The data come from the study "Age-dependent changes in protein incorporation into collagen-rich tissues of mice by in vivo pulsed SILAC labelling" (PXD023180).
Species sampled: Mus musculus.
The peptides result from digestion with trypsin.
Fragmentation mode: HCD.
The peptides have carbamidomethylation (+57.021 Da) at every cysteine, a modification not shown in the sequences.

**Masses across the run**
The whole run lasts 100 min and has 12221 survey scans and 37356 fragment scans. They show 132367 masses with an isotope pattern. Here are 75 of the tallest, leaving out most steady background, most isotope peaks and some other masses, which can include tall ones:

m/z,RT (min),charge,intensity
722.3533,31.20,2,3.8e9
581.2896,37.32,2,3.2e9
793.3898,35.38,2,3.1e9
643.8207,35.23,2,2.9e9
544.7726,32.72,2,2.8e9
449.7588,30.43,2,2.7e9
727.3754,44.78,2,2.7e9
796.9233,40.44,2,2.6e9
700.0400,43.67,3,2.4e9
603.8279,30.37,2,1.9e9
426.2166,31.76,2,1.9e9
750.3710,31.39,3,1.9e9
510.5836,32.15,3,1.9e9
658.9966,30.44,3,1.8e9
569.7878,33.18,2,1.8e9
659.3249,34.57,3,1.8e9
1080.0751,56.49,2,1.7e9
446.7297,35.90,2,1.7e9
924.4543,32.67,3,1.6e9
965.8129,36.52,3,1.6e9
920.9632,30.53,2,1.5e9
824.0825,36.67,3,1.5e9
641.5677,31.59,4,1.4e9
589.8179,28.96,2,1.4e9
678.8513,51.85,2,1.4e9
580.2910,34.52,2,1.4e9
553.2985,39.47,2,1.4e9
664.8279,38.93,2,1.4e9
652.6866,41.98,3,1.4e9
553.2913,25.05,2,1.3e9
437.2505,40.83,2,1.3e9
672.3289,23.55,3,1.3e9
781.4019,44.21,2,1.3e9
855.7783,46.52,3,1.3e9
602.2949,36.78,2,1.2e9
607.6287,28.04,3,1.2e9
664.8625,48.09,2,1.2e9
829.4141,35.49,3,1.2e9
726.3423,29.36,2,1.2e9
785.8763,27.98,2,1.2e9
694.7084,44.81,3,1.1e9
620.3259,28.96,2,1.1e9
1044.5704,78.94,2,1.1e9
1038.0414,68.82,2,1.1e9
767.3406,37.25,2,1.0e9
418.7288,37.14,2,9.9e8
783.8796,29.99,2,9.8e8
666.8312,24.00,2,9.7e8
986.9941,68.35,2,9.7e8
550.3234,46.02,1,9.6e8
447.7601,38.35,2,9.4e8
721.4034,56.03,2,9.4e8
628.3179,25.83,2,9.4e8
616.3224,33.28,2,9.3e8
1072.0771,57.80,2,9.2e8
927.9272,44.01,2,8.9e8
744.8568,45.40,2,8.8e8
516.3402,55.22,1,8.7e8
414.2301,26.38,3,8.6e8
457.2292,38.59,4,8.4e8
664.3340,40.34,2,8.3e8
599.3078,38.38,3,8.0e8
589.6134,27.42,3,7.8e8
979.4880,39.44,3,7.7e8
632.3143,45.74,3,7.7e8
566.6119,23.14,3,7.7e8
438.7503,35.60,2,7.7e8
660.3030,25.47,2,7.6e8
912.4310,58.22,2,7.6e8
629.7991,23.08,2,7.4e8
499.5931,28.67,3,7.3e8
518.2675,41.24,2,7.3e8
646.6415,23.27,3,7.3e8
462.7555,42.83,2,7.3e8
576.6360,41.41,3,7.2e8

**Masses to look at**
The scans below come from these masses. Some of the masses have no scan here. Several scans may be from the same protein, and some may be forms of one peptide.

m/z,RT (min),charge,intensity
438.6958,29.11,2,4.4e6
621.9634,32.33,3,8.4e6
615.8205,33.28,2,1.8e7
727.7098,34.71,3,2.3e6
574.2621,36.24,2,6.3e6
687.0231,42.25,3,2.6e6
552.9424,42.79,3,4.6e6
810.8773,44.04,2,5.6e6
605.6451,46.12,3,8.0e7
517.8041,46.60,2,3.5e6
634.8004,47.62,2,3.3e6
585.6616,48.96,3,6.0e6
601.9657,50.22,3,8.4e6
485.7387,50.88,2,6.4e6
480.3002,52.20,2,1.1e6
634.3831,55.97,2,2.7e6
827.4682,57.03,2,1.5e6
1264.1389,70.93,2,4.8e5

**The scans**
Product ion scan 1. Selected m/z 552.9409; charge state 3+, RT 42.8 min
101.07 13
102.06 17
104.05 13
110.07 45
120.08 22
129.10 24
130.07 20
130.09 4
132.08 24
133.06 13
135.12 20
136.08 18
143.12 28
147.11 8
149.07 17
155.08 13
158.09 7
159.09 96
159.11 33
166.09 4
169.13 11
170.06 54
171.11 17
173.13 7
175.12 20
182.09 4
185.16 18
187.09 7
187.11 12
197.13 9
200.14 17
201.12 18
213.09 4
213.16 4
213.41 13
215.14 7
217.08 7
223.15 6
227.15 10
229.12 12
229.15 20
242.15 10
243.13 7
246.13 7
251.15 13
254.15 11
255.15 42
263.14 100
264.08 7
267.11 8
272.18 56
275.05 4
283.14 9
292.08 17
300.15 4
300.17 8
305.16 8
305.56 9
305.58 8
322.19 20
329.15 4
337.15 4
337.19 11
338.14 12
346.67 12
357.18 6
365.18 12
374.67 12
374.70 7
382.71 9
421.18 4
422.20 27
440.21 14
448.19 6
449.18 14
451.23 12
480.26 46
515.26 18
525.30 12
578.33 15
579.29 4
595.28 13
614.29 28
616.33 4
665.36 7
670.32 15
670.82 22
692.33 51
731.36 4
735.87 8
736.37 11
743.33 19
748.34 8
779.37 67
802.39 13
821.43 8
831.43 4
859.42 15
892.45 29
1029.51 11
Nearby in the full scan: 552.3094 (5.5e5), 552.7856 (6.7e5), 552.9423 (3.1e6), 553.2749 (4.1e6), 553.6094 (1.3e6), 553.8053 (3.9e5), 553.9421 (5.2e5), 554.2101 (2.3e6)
Candidate: WLQAEHLSPDASFR
Certainty: 99%
Alternative assignments: none close
Protein: Myomesin 2 (Myom2, Q14BI5)
Labelled peaks: 101.07 is immonium Q, 102.06 is immonium E, 110.07 is immonium H, 120.08 is immonium F, 158.09 is y1-NH3, 159.09 is immonium W, 175.12 is y1, 272.18 is a2, 300.17 is b2, 305.16 is y2-NH3, 322.19 is y2, 329.15 is internal-QAE, 338.14 is internal-AEH, 346.67 is y6++, 374.67 is b6-NH3++, 480.26 is y4, 515.26 is y9++, 595.28 is y5, 670.32 is y12-H2O++, 670.82 is y12-NH3++, 692.33 is y6, 735.87 is y13++, 736.37 is y13++ M+1, 748.34 is b6-NH3, 779.37 is y7, 892.45 is y8, 1029.51 is y9

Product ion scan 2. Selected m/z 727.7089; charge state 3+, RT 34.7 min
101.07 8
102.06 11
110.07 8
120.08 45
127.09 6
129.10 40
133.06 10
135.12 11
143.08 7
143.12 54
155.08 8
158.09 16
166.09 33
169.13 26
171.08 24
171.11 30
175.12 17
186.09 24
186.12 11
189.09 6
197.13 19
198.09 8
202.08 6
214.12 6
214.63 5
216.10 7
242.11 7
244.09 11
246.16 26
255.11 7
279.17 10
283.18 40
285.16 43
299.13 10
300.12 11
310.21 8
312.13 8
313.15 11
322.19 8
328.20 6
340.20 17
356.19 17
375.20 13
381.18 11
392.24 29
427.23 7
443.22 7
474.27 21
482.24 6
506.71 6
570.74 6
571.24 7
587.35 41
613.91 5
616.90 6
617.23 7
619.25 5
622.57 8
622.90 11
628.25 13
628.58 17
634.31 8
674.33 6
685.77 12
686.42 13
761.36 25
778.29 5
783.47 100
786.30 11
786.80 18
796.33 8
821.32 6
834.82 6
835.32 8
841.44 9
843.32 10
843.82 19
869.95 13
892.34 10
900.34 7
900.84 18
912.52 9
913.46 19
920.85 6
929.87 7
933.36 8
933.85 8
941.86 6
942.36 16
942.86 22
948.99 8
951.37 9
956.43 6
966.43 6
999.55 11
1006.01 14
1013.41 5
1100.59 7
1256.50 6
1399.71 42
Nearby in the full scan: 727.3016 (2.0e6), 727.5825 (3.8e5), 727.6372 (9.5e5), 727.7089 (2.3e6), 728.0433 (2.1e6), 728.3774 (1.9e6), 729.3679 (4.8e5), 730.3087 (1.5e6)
Candidate: AVNASGPGKPSDTSEPVLVEAR
Certainty: 99%
Alternative assignments: none close
Protein: Myomesin 2 (Myom2, Q14BI5)
Labelled peaks: 102.06 is immonium E, 143.12 is a2, 158.09 is y1-NH3, 171.11 is b2, 175.12 is y1, 198.09 is internal-ASG-H2O, 216.10 is internal-ASG, 242.11 is internal-SGP, 246.16 is y2, 283.18 is internal-PGK, 285.16 is b3, 299.13 is internal-SGPG, 300.12 is internal-PSD, 310.21 is internal-PVL, 313.15 is internal-ASGP, 328.20 is a4, 340.20 is internal-GPGK, 356.19 is b4, 375.20 is y3, 392.24 is y7++, 443.22 is b5, 474.27 is y4, 482.24 is b6-H2O, 587.35 is y5, 686.42 is y6, 783.47 is y7, 841.44 is y16++, 869.95 is y17++, 912.52 is y8, 913.46 is y18++, 948.99 is y19++, 999.55 is y9, 1006.01 is y20++, 1100.59 is y10, 1399.71 is y13

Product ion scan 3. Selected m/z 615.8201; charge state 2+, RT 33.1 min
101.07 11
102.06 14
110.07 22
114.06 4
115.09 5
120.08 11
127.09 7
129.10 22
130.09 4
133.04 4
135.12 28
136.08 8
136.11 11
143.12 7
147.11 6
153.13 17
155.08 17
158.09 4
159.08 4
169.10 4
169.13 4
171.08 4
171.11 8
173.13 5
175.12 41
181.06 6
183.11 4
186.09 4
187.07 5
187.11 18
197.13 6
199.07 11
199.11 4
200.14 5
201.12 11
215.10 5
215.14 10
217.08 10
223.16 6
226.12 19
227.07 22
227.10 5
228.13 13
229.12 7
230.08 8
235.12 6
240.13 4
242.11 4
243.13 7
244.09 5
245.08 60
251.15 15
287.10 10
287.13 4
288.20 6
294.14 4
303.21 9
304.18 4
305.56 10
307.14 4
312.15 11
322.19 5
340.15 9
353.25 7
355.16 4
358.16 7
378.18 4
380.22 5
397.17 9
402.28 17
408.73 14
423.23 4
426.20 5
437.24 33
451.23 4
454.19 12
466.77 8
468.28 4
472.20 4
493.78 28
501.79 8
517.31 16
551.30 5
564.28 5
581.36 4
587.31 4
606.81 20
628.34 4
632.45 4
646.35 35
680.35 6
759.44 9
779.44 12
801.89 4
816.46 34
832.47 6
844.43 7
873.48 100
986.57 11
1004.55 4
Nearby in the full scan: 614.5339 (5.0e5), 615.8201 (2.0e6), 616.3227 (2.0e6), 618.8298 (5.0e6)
Candidate: EDIGGLEDVKR
Certainty: 99%
Alternative assignments: none close
Protein: Transitional endoplasmic reticulum ATPase (Vcp, Q01853)
Labelled peaks: 102.06 is a1, 143.12 is internal-IG-CO, 158.09 is y1-NH3, 171.11 is internal-IG, 175.12 is y1, 187.11 is internal-DV-CO, 201.12 is internal-DI-CO, 215.10 is internal-DV, 215.14 is internal-LE-CO, 217.08 is a2, 227.07 is b2-H2O, 228.13 is internal-IGG, 229.12 is internal-DI, 243.13 is internal-LE, 245.08 is b2, 303.21 is y2, 340.15 is b3-H2O, 358.16 is b3, 380.22 is y6++, 397.17 is b4-H2O, 402.28 is y3, 408.73 is y7++, 437.24 is y8++, 454.19 is b5-H2O, 472.20 is b5, 493.78 is y9++, 517.31 is y4, 551.30 is y10++, 606.81 is precursor-H2O++, 628.34 is y5-H2O, 646.35 is y5, 759.44 is y6, 816.46 is y7, 873.48 is y8, 986.57 is y9

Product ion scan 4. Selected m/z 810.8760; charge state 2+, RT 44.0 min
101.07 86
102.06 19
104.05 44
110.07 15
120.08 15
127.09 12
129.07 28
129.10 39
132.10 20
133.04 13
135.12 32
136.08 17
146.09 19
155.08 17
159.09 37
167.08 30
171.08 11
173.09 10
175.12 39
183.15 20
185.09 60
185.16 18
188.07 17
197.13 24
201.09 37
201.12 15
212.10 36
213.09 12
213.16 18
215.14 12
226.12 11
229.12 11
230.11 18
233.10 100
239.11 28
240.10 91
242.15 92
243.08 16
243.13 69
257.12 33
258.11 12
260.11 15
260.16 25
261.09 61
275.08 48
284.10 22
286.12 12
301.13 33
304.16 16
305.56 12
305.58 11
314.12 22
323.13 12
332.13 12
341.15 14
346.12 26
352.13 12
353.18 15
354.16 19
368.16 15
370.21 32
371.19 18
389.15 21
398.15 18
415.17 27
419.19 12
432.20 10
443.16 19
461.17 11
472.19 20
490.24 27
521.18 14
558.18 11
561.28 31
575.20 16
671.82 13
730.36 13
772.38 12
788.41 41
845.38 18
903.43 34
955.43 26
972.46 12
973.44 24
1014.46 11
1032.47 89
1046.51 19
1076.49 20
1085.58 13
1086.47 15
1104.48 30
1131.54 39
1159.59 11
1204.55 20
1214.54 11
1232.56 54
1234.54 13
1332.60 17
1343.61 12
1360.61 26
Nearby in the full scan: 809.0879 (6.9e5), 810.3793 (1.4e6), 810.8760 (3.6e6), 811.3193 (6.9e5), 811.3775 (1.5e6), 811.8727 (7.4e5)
Candidate: MEQTVEDNLAWER
Certainty: 90%
Alternative assignments: none close
Protein: Myomesin 2 (Myom2, Q14BI5)
Labelled peaks: 101.07 is immonium Q, 102.06 is immonium E, 104.05 is immonium M, 159.09 is immonium W, 175.12 is y1, 233.10 is a2, 243.08 is b2-H2O, 261.09 is b2, 304.16 is y2, 389.15 is b3, 472.19 is b4-H2O, 490.24 is y3, 561.28 is y4, 671.82 is y11-H2O++, 788.41 is y6, 903.43 is y7, 1014.46 is y8-H2O, 1032.47 is y8, 1131.54 is y9, 1343.61 is y11-NH3

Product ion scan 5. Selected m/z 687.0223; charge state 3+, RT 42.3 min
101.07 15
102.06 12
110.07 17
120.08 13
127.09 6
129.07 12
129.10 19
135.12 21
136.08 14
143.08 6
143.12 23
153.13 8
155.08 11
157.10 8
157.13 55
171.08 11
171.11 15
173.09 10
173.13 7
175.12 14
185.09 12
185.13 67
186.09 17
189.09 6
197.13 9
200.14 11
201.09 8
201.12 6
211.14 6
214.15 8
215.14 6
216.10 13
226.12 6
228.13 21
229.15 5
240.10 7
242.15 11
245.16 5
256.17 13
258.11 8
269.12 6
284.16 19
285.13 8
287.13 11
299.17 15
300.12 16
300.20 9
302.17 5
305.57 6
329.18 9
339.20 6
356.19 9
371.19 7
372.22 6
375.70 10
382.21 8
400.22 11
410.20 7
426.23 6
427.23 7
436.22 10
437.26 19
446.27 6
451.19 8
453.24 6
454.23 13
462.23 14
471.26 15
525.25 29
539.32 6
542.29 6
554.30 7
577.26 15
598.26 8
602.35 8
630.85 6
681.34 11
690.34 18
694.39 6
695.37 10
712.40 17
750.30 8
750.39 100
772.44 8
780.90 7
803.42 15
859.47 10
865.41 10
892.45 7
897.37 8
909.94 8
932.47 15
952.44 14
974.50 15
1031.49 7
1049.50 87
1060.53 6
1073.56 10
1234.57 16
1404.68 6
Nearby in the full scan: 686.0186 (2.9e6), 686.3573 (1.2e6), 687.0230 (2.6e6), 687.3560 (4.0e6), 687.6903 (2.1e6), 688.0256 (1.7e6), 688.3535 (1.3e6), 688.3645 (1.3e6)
Candidate: IAATNLAGIGQPSDPSEHFK[Label:13C(6)]
Certainty: 99%
Alternative assignments: none close
Protein: Myomesin 2 (Myom2, Q14BI5)
Labelled peaks: 101.07 is immonium Q, 102.06 is immonium E, 110.07 is immonium H, 120.08 is immonium F, 129.07 is internal-AG, 135.12 is y1-H2O, 143.08 is internal-AA, 143.12 is internal-GI-CO, 153.13 is y1, 155.08 is internal-AT-H2O, 157.10 is internal-PS-CO, 157.13 is a2, 171.11 is internal-GI, 173.09 is internal-AT, 185.09 is internal-PS, 185.13 is b2, 186.09 is internal-GQ, 200.14 is internal-NL-CO, 216.10 is internal-TN, 226.12 is internal-QP, 228.13 is internal-NL, 242.15 is internal-LAG, 256.17 is b3, 269.12 is internal-ATN-H2O, 285.13 is internal-HF, 287.13 is internal-ATN, 299.17 is internal-NLA, 300.12 is internal-PSD, 300.20 is y2, 329.18 is internal-TNL, 339.20 is b4-H2O, 356.19 is internal-NLAG, 375.70 is y6++, 400.22 is internal-ATNL, 437.26 is y3, 451.19 is internal-PSEH, 453.24 is b5-H2O, 454.23 is b5-NH3, 471.26 is b5, 525.25 is y9++, 598.26 is internal-PSEHF, 681.34 is precursor-NH3+++, 694.39 is b8-H2O, 695.37 is b8-NH3, 712.40 is b8, 750.39 is y6, 865.41 is y7, 952.44 is y8, 1031.49 is y9-H2O, 1049.50 is y9, 1234.57 is y11, 1404.68 is y13

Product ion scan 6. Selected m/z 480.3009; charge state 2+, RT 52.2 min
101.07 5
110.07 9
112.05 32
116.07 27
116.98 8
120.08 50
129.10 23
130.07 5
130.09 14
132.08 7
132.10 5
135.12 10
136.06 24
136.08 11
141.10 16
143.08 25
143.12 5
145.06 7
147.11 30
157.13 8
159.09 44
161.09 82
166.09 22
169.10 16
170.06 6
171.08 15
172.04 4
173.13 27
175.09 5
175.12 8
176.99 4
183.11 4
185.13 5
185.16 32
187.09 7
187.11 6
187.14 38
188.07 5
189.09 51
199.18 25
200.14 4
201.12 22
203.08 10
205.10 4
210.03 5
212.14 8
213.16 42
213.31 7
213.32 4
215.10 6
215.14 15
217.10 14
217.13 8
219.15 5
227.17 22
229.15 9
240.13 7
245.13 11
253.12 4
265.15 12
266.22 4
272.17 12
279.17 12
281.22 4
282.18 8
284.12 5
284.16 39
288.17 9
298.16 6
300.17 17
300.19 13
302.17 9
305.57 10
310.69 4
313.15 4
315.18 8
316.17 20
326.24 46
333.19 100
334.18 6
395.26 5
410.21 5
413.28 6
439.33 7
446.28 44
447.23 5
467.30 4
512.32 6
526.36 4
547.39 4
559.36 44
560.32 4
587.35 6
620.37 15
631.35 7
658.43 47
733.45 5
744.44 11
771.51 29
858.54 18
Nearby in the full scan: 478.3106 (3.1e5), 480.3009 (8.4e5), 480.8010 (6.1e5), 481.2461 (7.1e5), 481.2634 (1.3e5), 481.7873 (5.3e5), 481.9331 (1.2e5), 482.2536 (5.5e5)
Candidate: TSLVILWK
Certainty: 99%
Alternative assignments: none close
Protein: Myomesin 2 (Myom2, Q14BI5)
Labelled peaks: 129.10 is y1-H2O, 130.09 is y1-NH3, 147.11 is y1, 159.09 is immonium W, 161.09 is a2, 171.08 is b2-H2O, 189.09 is b2, 282.18 is internal-SLV-H2O, 284.16 is b3-H2O, 300.19 is internal-SLV, 302.17 is b3, 315.18 is y2-H2O, 316.17 is y2-NH3, 326.24 is internal-LVI, 333.19 is y2, 413.28 is internal-SLVI, 439.33 is internal-LVIL, 446.28 is y3, 512.32 is internal-VILW, 559.36 is y4, 658.43 is y5, 771.51 is y6, 858.54 is y7

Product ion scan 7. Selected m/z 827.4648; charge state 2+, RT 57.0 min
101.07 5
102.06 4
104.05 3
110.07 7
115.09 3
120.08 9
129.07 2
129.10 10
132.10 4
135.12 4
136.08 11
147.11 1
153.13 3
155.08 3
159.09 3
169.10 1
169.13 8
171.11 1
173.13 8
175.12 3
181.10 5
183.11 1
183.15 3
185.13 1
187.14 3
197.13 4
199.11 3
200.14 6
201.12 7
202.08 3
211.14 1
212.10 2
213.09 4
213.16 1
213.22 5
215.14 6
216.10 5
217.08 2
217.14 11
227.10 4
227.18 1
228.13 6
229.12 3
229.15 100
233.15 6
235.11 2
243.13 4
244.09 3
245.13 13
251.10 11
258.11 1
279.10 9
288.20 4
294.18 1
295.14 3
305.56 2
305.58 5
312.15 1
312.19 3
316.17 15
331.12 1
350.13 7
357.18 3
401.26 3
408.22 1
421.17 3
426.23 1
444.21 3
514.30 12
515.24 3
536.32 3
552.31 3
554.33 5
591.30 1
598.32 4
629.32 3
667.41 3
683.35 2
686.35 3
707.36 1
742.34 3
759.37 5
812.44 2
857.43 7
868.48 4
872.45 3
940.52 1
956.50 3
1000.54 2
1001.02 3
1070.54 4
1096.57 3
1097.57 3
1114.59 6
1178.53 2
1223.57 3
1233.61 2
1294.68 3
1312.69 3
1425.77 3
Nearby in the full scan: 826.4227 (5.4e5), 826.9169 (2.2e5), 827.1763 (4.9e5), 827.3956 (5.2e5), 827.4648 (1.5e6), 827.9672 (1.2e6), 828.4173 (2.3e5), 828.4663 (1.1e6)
Candidate: LMALSNEIKNPTIPL
Certainty: 99%
Alternative assignments: none close
Protein: Myomesin 2 (Myom2, Q14BI5)
Labelled peaks: 102.06 is immonium E, 104.05 is immonium M, 132.10 is y1, 211.14 is y2-H2O, 217.14 is a2, 229.15 is y2, 245.13 is b2, 294.18 is internal-PTI-H2O, 312.19 is internal-PTI, 316.17 is b3, 331.12 is internal-SNE, 357.18 is internal-NEI, 426.23 is internal-NPTI, 444.21 is internal-LSNE, 742.34 is b7-NH3, 759.37 is b7, 872.45 is b8, 1096.57 is b10-H2O, 1097.57 is b10-NH3, 1114.59 is b10, 1294.68 is b12-H2O, 1312.69 is b12, 1425.77 is b13

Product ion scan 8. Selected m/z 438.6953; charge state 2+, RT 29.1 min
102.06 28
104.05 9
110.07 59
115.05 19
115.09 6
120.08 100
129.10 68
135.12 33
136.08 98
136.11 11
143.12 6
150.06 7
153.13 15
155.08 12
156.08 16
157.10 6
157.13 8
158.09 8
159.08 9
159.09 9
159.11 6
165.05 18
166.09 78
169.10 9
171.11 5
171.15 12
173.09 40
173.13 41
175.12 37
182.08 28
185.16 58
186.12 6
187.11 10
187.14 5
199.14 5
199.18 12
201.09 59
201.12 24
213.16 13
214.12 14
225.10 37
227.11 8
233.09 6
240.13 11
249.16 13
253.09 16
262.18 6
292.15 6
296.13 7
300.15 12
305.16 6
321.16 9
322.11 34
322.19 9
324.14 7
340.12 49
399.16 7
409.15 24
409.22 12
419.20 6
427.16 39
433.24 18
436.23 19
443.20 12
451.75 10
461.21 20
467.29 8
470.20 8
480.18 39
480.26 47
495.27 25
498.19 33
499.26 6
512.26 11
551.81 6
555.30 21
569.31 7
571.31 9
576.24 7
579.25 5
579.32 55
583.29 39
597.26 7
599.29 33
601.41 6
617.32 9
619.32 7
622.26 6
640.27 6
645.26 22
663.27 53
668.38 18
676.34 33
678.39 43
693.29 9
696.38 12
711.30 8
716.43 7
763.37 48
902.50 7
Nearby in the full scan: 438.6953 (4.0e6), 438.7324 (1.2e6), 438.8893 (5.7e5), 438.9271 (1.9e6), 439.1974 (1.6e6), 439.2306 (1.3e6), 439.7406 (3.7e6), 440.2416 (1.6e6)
Candidate: GGVSDHSAF
Certainty: 99%
Alternative assignments: none close
Protein: Myomesin 2 (Myom2, Q14BI5)
Labelled peaks: 110.07 is immonium H, 115.05 is b2, 120.08 is immonium F, 166.09 is y1, 186.12 is a3, 214.12 is b3, 296.13 is internal-HSA, 322.11 is internal-SDH-H2O, 340.12 is internal-SDH, 427.16 is internal-SDHS, 443.20 is y4-H2O, 461.21 is y4, 576.24 is y5, 622.26 is b7-H2O, 640.27 is b7, 645.26 is y6-H2O, 663.27 is y6, 693.29 is b8-H2O, 711.30 is b8

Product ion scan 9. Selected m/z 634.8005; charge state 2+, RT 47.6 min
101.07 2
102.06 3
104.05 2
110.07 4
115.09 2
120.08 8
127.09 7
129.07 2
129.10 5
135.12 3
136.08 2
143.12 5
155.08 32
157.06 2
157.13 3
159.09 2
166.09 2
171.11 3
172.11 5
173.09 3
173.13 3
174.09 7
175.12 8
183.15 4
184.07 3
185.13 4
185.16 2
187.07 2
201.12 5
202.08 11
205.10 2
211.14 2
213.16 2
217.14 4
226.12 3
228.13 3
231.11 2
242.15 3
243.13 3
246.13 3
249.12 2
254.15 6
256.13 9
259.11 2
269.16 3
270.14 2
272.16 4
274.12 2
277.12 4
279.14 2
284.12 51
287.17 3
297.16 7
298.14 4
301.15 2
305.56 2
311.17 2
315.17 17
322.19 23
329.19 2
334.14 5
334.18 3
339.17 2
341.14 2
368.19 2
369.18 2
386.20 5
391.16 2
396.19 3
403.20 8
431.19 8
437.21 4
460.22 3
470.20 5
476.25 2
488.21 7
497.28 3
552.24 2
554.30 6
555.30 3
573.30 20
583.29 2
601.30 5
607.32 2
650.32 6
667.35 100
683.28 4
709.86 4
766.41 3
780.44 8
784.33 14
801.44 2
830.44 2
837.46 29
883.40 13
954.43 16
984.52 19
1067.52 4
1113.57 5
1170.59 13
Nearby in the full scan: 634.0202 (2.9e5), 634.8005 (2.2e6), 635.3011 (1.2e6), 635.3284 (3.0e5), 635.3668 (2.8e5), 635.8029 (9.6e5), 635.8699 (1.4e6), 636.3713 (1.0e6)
Candidate: NSLAVTMDDFR
Certainty: 99%
Alternative assignments: none close
Protein: Transitional endoplasmic reticulum ATPase (Vcp, Q01853)
Labelled peaks: 104.05 is immonium M, 120.08 is immonium F, 174.09 is a2, 175.12 is y1, 184.07 is b2-H2O, 202.08 is b2, 254.15 is internal-SLA-H2O, 272.16 is internal-SLA, 287.17 is a3, 297.16 is b3-H2O, 298.14 is b3-NH3, 315.17 is b3, 322.19 is y2, 368.19 is b4-H2O, 369.18 is b4-NH3, 386.20 is b4, 403.20 is internal-AVTM, 437.21 is y3, 552.24 is y4, 683.28 is y5, 784.33 is y6, 883.40 is y7, 954.43 is y8, 1067.52 is y9

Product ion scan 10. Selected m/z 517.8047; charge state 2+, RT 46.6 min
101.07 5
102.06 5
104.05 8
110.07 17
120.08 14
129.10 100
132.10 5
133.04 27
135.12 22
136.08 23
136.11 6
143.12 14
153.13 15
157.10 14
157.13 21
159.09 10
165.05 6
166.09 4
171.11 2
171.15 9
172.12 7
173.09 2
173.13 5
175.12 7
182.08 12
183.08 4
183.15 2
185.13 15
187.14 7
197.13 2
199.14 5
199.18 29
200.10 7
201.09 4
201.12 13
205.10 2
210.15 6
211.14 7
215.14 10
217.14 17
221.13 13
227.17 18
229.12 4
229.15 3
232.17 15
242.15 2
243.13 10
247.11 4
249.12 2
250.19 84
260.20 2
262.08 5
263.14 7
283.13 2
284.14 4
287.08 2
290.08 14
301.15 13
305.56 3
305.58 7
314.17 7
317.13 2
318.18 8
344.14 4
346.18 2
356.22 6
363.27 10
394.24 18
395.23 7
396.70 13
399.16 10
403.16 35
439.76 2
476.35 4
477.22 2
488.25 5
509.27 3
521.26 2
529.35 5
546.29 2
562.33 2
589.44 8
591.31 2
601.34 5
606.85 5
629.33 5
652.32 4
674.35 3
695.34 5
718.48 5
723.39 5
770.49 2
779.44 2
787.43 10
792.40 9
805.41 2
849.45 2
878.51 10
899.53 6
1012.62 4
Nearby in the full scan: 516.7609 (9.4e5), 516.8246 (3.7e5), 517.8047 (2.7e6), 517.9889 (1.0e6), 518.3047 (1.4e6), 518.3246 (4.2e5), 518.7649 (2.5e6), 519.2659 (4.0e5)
Candidate: GVCELLIPK[Label:13C(6)]
Certainty: 99%
Alternative assignments: none close
Protein: Myomesin 2 (Myom2, Q14BI5)
Labelled peaks: 102.06 is immonium E, 129.10 is a2, 133.04 is immonium C(cam), 135.12 is y1-H2O, 136.11 is y1-NH3, 153.13 is y1, 157.10 is b2, 232.17 is y2-H2O, 250.19 is y2, 317.13 is b3, 356.22 is internal-ELL, 363.27 is y3, 403.16 is internal-CEL, 439.76 is y7++, 476.35 is y4, 589.44 is y5, 718.48 is y6, 878.51 is y7

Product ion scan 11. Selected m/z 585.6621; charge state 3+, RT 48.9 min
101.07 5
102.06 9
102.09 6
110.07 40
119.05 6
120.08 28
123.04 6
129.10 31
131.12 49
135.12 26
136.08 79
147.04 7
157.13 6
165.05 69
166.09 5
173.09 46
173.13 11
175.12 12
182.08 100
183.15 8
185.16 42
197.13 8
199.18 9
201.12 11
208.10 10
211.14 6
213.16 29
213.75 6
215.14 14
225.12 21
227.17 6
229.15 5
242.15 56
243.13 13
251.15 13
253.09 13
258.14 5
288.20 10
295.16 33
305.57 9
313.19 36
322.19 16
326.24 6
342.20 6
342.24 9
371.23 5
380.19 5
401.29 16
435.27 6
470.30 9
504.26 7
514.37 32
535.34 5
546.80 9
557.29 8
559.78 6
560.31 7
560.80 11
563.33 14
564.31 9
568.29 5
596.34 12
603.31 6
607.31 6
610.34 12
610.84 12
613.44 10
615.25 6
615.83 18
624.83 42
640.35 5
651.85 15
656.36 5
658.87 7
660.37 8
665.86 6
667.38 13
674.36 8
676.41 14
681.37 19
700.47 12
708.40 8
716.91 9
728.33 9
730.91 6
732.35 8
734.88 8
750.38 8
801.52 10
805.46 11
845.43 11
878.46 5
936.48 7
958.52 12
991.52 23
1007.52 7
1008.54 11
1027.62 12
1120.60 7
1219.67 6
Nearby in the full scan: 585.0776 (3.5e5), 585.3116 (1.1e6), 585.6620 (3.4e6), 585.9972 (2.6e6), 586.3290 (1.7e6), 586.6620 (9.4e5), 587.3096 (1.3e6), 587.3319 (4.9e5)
Candidate: LQAIHLEGEKEIVIY
Certainty: 99%
Alternative assignments: none close
Protein: Myomesin 2 (Myom2, Q14BI5)
Labelled peaks: 101.07 is immonium Q, 102.06 is immonium E, 110.07 is immonium H, 136.08 is immonium Y, 182.08 is y1, 225.12 is b2-NH3, 242.15 is b2, 295.16 is y2, 313.19 is b3, 322.19 is internal-AIH, 326.24 is internal-IVI, 342.20 is internal-EIV, 371.23 is internal-KEI, 380.19 is internal-HLE, 435.27 is internal-AIHL, 470.30 is internal-KEIV, 535.34 is a5, 560.31 is b10++, 563.33 is b5, 615.83 is b11-H2O++, 624.83 is b11++, 676.41 is b6, 681.37 is b12++, 730.91 is b13++, 805.46 is b7, 991.52 is b9

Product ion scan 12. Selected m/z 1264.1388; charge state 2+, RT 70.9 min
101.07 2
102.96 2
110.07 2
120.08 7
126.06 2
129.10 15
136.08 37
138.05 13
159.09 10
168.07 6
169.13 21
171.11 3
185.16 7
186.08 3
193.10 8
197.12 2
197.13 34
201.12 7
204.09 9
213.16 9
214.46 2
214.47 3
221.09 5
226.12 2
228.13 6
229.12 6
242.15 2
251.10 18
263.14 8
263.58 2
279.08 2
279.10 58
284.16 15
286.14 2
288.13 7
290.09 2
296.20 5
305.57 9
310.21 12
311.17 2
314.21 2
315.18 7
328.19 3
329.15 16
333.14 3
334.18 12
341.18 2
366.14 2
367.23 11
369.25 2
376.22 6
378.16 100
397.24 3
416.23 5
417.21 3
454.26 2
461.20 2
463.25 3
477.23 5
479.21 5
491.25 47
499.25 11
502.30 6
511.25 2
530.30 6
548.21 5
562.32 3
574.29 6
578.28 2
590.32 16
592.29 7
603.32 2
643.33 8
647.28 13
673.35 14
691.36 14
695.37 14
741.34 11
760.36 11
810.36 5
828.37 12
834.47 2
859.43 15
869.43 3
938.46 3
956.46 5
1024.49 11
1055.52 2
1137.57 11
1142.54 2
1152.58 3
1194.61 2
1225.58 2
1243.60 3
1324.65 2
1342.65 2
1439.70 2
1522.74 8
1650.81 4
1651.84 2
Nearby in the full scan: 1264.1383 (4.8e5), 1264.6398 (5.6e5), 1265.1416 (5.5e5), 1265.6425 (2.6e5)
Candidate: DYVIVTWKPPNTTTESPVIGYF
Certainty: 90%
Alternative assignments: none close
Protein: Myomesin 2 (Myom2, Q14BI5)
Labelled peaks: 120.08 is immonium F, 136.08 is immonium Y, 159.09 is immonium W, 169.13 is internal-PV-CO, 171.11 is internal-IG, 185.16 is internal-VI-CO, 193.10 is internal-GY-CO, 197.13 is internal-PV, 201.12 is internal-VT, 213.16 is internal-VI, 221.09 is internal-GY, 251.10 is a2, 263.14 is internal-YV, 279.10 is b2, 284.16 is internal-SPV, 288.13 is internal-TW, 296.20 is internal-IVT-H2O, 310.21 is internal-PVI, 314.21 is internal-IVT, 315.18 is internal-WK, 329.15 is y2, 334.18 is internal-IGY, 367.23 is internal-PVIG, 376.22 is internal-YVI, 378.16 is b3, 397.24 is internal-SPVI, 416.23 is internal-TWK, 463.25 is a4, 491.25 is b4, 499.25 is y4, 511.25 is internal-PPNTT, 530.30 is internal-PVIGY, 562.32 is a5, 590.32 is b5, 673.35 is b6-H2O, 691.36 is b6, 695.37 is y6, 859.43 is b7-H2O, 1522.74 is y14

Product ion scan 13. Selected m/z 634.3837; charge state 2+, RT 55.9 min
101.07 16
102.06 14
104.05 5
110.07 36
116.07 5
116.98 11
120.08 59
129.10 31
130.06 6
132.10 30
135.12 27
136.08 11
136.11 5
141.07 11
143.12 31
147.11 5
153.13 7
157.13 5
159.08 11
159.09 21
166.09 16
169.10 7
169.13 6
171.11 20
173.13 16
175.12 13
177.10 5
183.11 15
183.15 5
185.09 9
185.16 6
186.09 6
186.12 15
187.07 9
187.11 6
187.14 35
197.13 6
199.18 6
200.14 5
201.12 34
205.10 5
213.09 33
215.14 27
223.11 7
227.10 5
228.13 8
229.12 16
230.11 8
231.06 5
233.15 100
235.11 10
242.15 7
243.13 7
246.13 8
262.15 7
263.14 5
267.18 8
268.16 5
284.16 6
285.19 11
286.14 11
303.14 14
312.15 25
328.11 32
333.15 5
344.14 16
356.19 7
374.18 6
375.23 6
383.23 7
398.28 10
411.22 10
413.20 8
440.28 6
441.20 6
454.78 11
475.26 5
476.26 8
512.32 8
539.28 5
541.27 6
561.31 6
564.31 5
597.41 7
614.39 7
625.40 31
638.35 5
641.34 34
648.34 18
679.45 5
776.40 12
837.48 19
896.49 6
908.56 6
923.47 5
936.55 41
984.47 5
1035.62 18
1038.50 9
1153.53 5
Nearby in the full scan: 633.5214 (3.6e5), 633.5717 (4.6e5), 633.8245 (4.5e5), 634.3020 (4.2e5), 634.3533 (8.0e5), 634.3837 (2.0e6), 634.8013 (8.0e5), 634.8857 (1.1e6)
Candidate: GKVIGGLPDVVTI
Certainty: 99%
Alternative assignments: none close
Protein: Myomesin 2 (Myom2, Q14BI5)
Labelled peaks: 132.10 is y1, 169.10 is b2-NH3, 186.12 is b2, 215.14 is y2-H2O, 228.13 is internal-IGG, 233.15 is y2, 267.18 is b3-H2O, 268.16 is b3-NH3, 285.19 is b3, 312.15 is internal-PDV, 398.28 is b4, 411.22 is internal-PDVV, 512.32 is b6, 597.41 is a7, 625.40 is b7, 837.48 is b9, 908.56 is a10, 936.55 is b10, 1035.62 is b11

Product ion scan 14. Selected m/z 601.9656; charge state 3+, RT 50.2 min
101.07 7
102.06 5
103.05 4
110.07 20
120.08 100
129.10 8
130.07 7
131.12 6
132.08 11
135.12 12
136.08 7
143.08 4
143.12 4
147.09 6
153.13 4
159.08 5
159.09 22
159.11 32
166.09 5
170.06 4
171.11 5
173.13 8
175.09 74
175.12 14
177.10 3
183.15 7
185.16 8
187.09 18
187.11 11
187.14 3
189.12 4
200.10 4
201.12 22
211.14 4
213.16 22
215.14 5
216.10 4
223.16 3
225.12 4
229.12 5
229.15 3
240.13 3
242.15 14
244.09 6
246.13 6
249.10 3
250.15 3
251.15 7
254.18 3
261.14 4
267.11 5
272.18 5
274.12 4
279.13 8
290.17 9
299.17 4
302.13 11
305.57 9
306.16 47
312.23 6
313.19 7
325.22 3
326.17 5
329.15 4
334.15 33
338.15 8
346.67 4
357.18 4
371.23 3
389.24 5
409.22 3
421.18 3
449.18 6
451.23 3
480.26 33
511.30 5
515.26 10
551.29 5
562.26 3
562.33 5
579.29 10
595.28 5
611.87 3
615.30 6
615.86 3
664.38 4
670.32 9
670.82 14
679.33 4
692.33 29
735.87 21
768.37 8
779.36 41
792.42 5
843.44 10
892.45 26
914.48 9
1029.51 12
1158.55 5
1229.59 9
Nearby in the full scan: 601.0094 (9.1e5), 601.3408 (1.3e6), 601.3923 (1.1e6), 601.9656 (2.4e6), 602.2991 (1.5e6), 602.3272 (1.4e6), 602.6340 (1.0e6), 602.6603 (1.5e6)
Compared with scan 1, the neutral mass is about 147.07 Da heavier. The peaks in common include that scan's y5, y6, y6++, y7, y8, y9, y9++ and y13++.
Candidate: FWLQAEHLSPDASFR
Certainty: 99%
Alternative assignments: none close
Protein: Myomesin 2 (Myom2, Q14BI5)
Labelled peaks: 101.07 is immonium Q, 102.06 is immonium E, 110.07 is immonium H, 120.08 is immonium F, 159.08 is internal-AS, 159.09 is immonium W, 173.13 is internal-LS-CO, 175.12 is y1, 200.10 is internal-QA, 201.12 is internal-LS, 223.16 is internal-HL-CO, 242.15 is internal-LQ, 249.10 is internal-EH-H2O, 251.15 is internal-HL, 267.11 is internal-EH, 306.16 is a2, 313.19 is internal-LQA, 329.15 is internal-QAE, 334.15 is b2, 338.15 is internal-AEH, 346.67 is y6++, 409.22 is y3, 451.23 is internal-AEHL, 480.26 is y4, 515.26 is y9++, 595.28 is y5, 615.30 is y11++, 670.32 is y12-H2O++, 670.82 is y12-NH3++, 679.33 is y12++, 692.33 is y6, 735.87 is y13++, 779.36 is y7, 892.45 is y8, 1029.51 is y9, 1158.55 is y10, 1229.59 is y11

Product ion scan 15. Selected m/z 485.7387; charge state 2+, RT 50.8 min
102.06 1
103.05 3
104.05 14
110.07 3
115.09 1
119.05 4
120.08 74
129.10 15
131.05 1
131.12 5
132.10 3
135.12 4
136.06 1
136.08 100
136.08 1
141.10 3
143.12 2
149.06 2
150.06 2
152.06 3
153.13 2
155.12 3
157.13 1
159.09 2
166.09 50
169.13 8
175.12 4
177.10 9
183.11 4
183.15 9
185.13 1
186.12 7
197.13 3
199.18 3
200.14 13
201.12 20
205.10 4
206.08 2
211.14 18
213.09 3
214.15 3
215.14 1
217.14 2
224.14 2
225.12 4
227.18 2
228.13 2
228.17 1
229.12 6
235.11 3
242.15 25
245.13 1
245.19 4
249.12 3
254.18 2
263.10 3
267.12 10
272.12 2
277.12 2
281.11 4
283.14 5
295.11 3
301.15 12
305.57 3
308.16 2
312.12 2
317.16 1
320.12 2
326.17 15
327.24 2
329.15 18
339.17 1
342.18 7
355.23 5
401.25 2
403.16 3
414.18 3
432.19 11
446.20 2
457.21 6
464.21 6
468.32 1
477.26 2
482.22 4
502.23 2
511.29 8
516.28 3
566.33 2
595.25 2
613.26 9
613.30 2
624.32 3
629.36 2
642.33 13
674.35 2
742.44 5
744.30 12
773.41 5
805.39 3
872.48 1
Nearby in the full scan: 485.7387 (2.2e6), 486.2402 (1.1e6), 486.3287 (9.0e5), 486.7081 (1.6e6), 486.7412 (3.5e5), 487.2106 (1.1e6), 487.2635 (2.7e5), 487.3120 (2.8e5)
Candidate: GKDPLMYF
Certainty: 95%
Alternative assignments: none close
Protein: Myomesin 2 (Myom2, Q14BI5)
Labelled peaks: 104.05 is immonium M, 120.08 is immonium F, 136.08 is immonium Y, 166.09 is y1, 183.15 is internal-PL-CO, 186.12 is b2, 211.14 is internal-PL, 213.09 is internal-DP, 217.14 is internal-LM-CO, 245.13 is internal-LM, 267.12 is internal-MY-CO, 283.14 is b3-H2O, 295.11 is internal-MY, 301.15 is b3, 326.17 is internal-DPL, 329.15 is y2, 342.18 is internal-PLM, 457.21 is internal-DPLM, 511.29 is b5, 624.32 is b6-H2O, 642.33 is b6, 805.39 is b7

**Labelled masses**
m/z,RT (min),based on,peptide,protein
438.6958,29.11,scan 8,GGVSDHSAF,Myom2
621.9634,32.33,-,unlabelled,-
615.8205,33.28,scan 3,EDIGGLEDVKR,Vcp
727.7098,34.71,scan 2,AVNASGPGKPSDTSEPVLVEAR,Myom2
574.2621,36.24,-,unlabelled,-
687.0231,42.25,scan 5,IAATNLAGIGQPSDPSEHFK[Label:13C(6)],Myom2
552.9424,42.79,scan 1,WLQAEHLSPDASFR,Myom2
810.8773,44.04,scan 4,MEQTVEDNLAWER,Myom2
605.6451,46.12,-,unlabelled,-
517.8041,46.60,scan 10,GVCELLIPK[Label:13C(6)],Myom2
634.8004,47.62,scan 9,NSLAVTMDDFR,Vcp
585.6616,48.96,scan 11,LQAIHLEGEKEIVIY,Myom2
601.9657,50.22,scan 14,FWLQAEHLSPDASFR,Myom2
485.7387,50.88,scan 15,GKDPLMYF,Myom2
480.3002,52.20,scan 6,TSLVILWK,Myom2
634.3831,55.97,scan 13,GKVIGGLPDVVTI,Myom2
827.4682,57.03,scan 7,LMALSNEIKNPTIPL,Myom2
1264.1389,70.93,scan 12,DYVIVTWKPPNTTTESPVIGYF,Myom2

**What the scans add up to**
- Scans 1, 2, 4, 5, 6, 7, 8, 10, 11, 12, 13, 14 and 15: 13 peptides of Myomesin 2 (Myom2, Q14BI5). These scans cover residues 131-143, 361-369, 397-418, 486-500, 538-545, 785-804, 827-834, 889-910, 1004-1018, 1034-1048, 1181-1189 and 1344-1356 of its 1463 residues.
- Scans 3 and 9: 2 peptides of Transitional endoplasmic reticulum ATPase (Vcp, Q01853). These scans cover residues 443-453 and 477-487 of its 806 residues.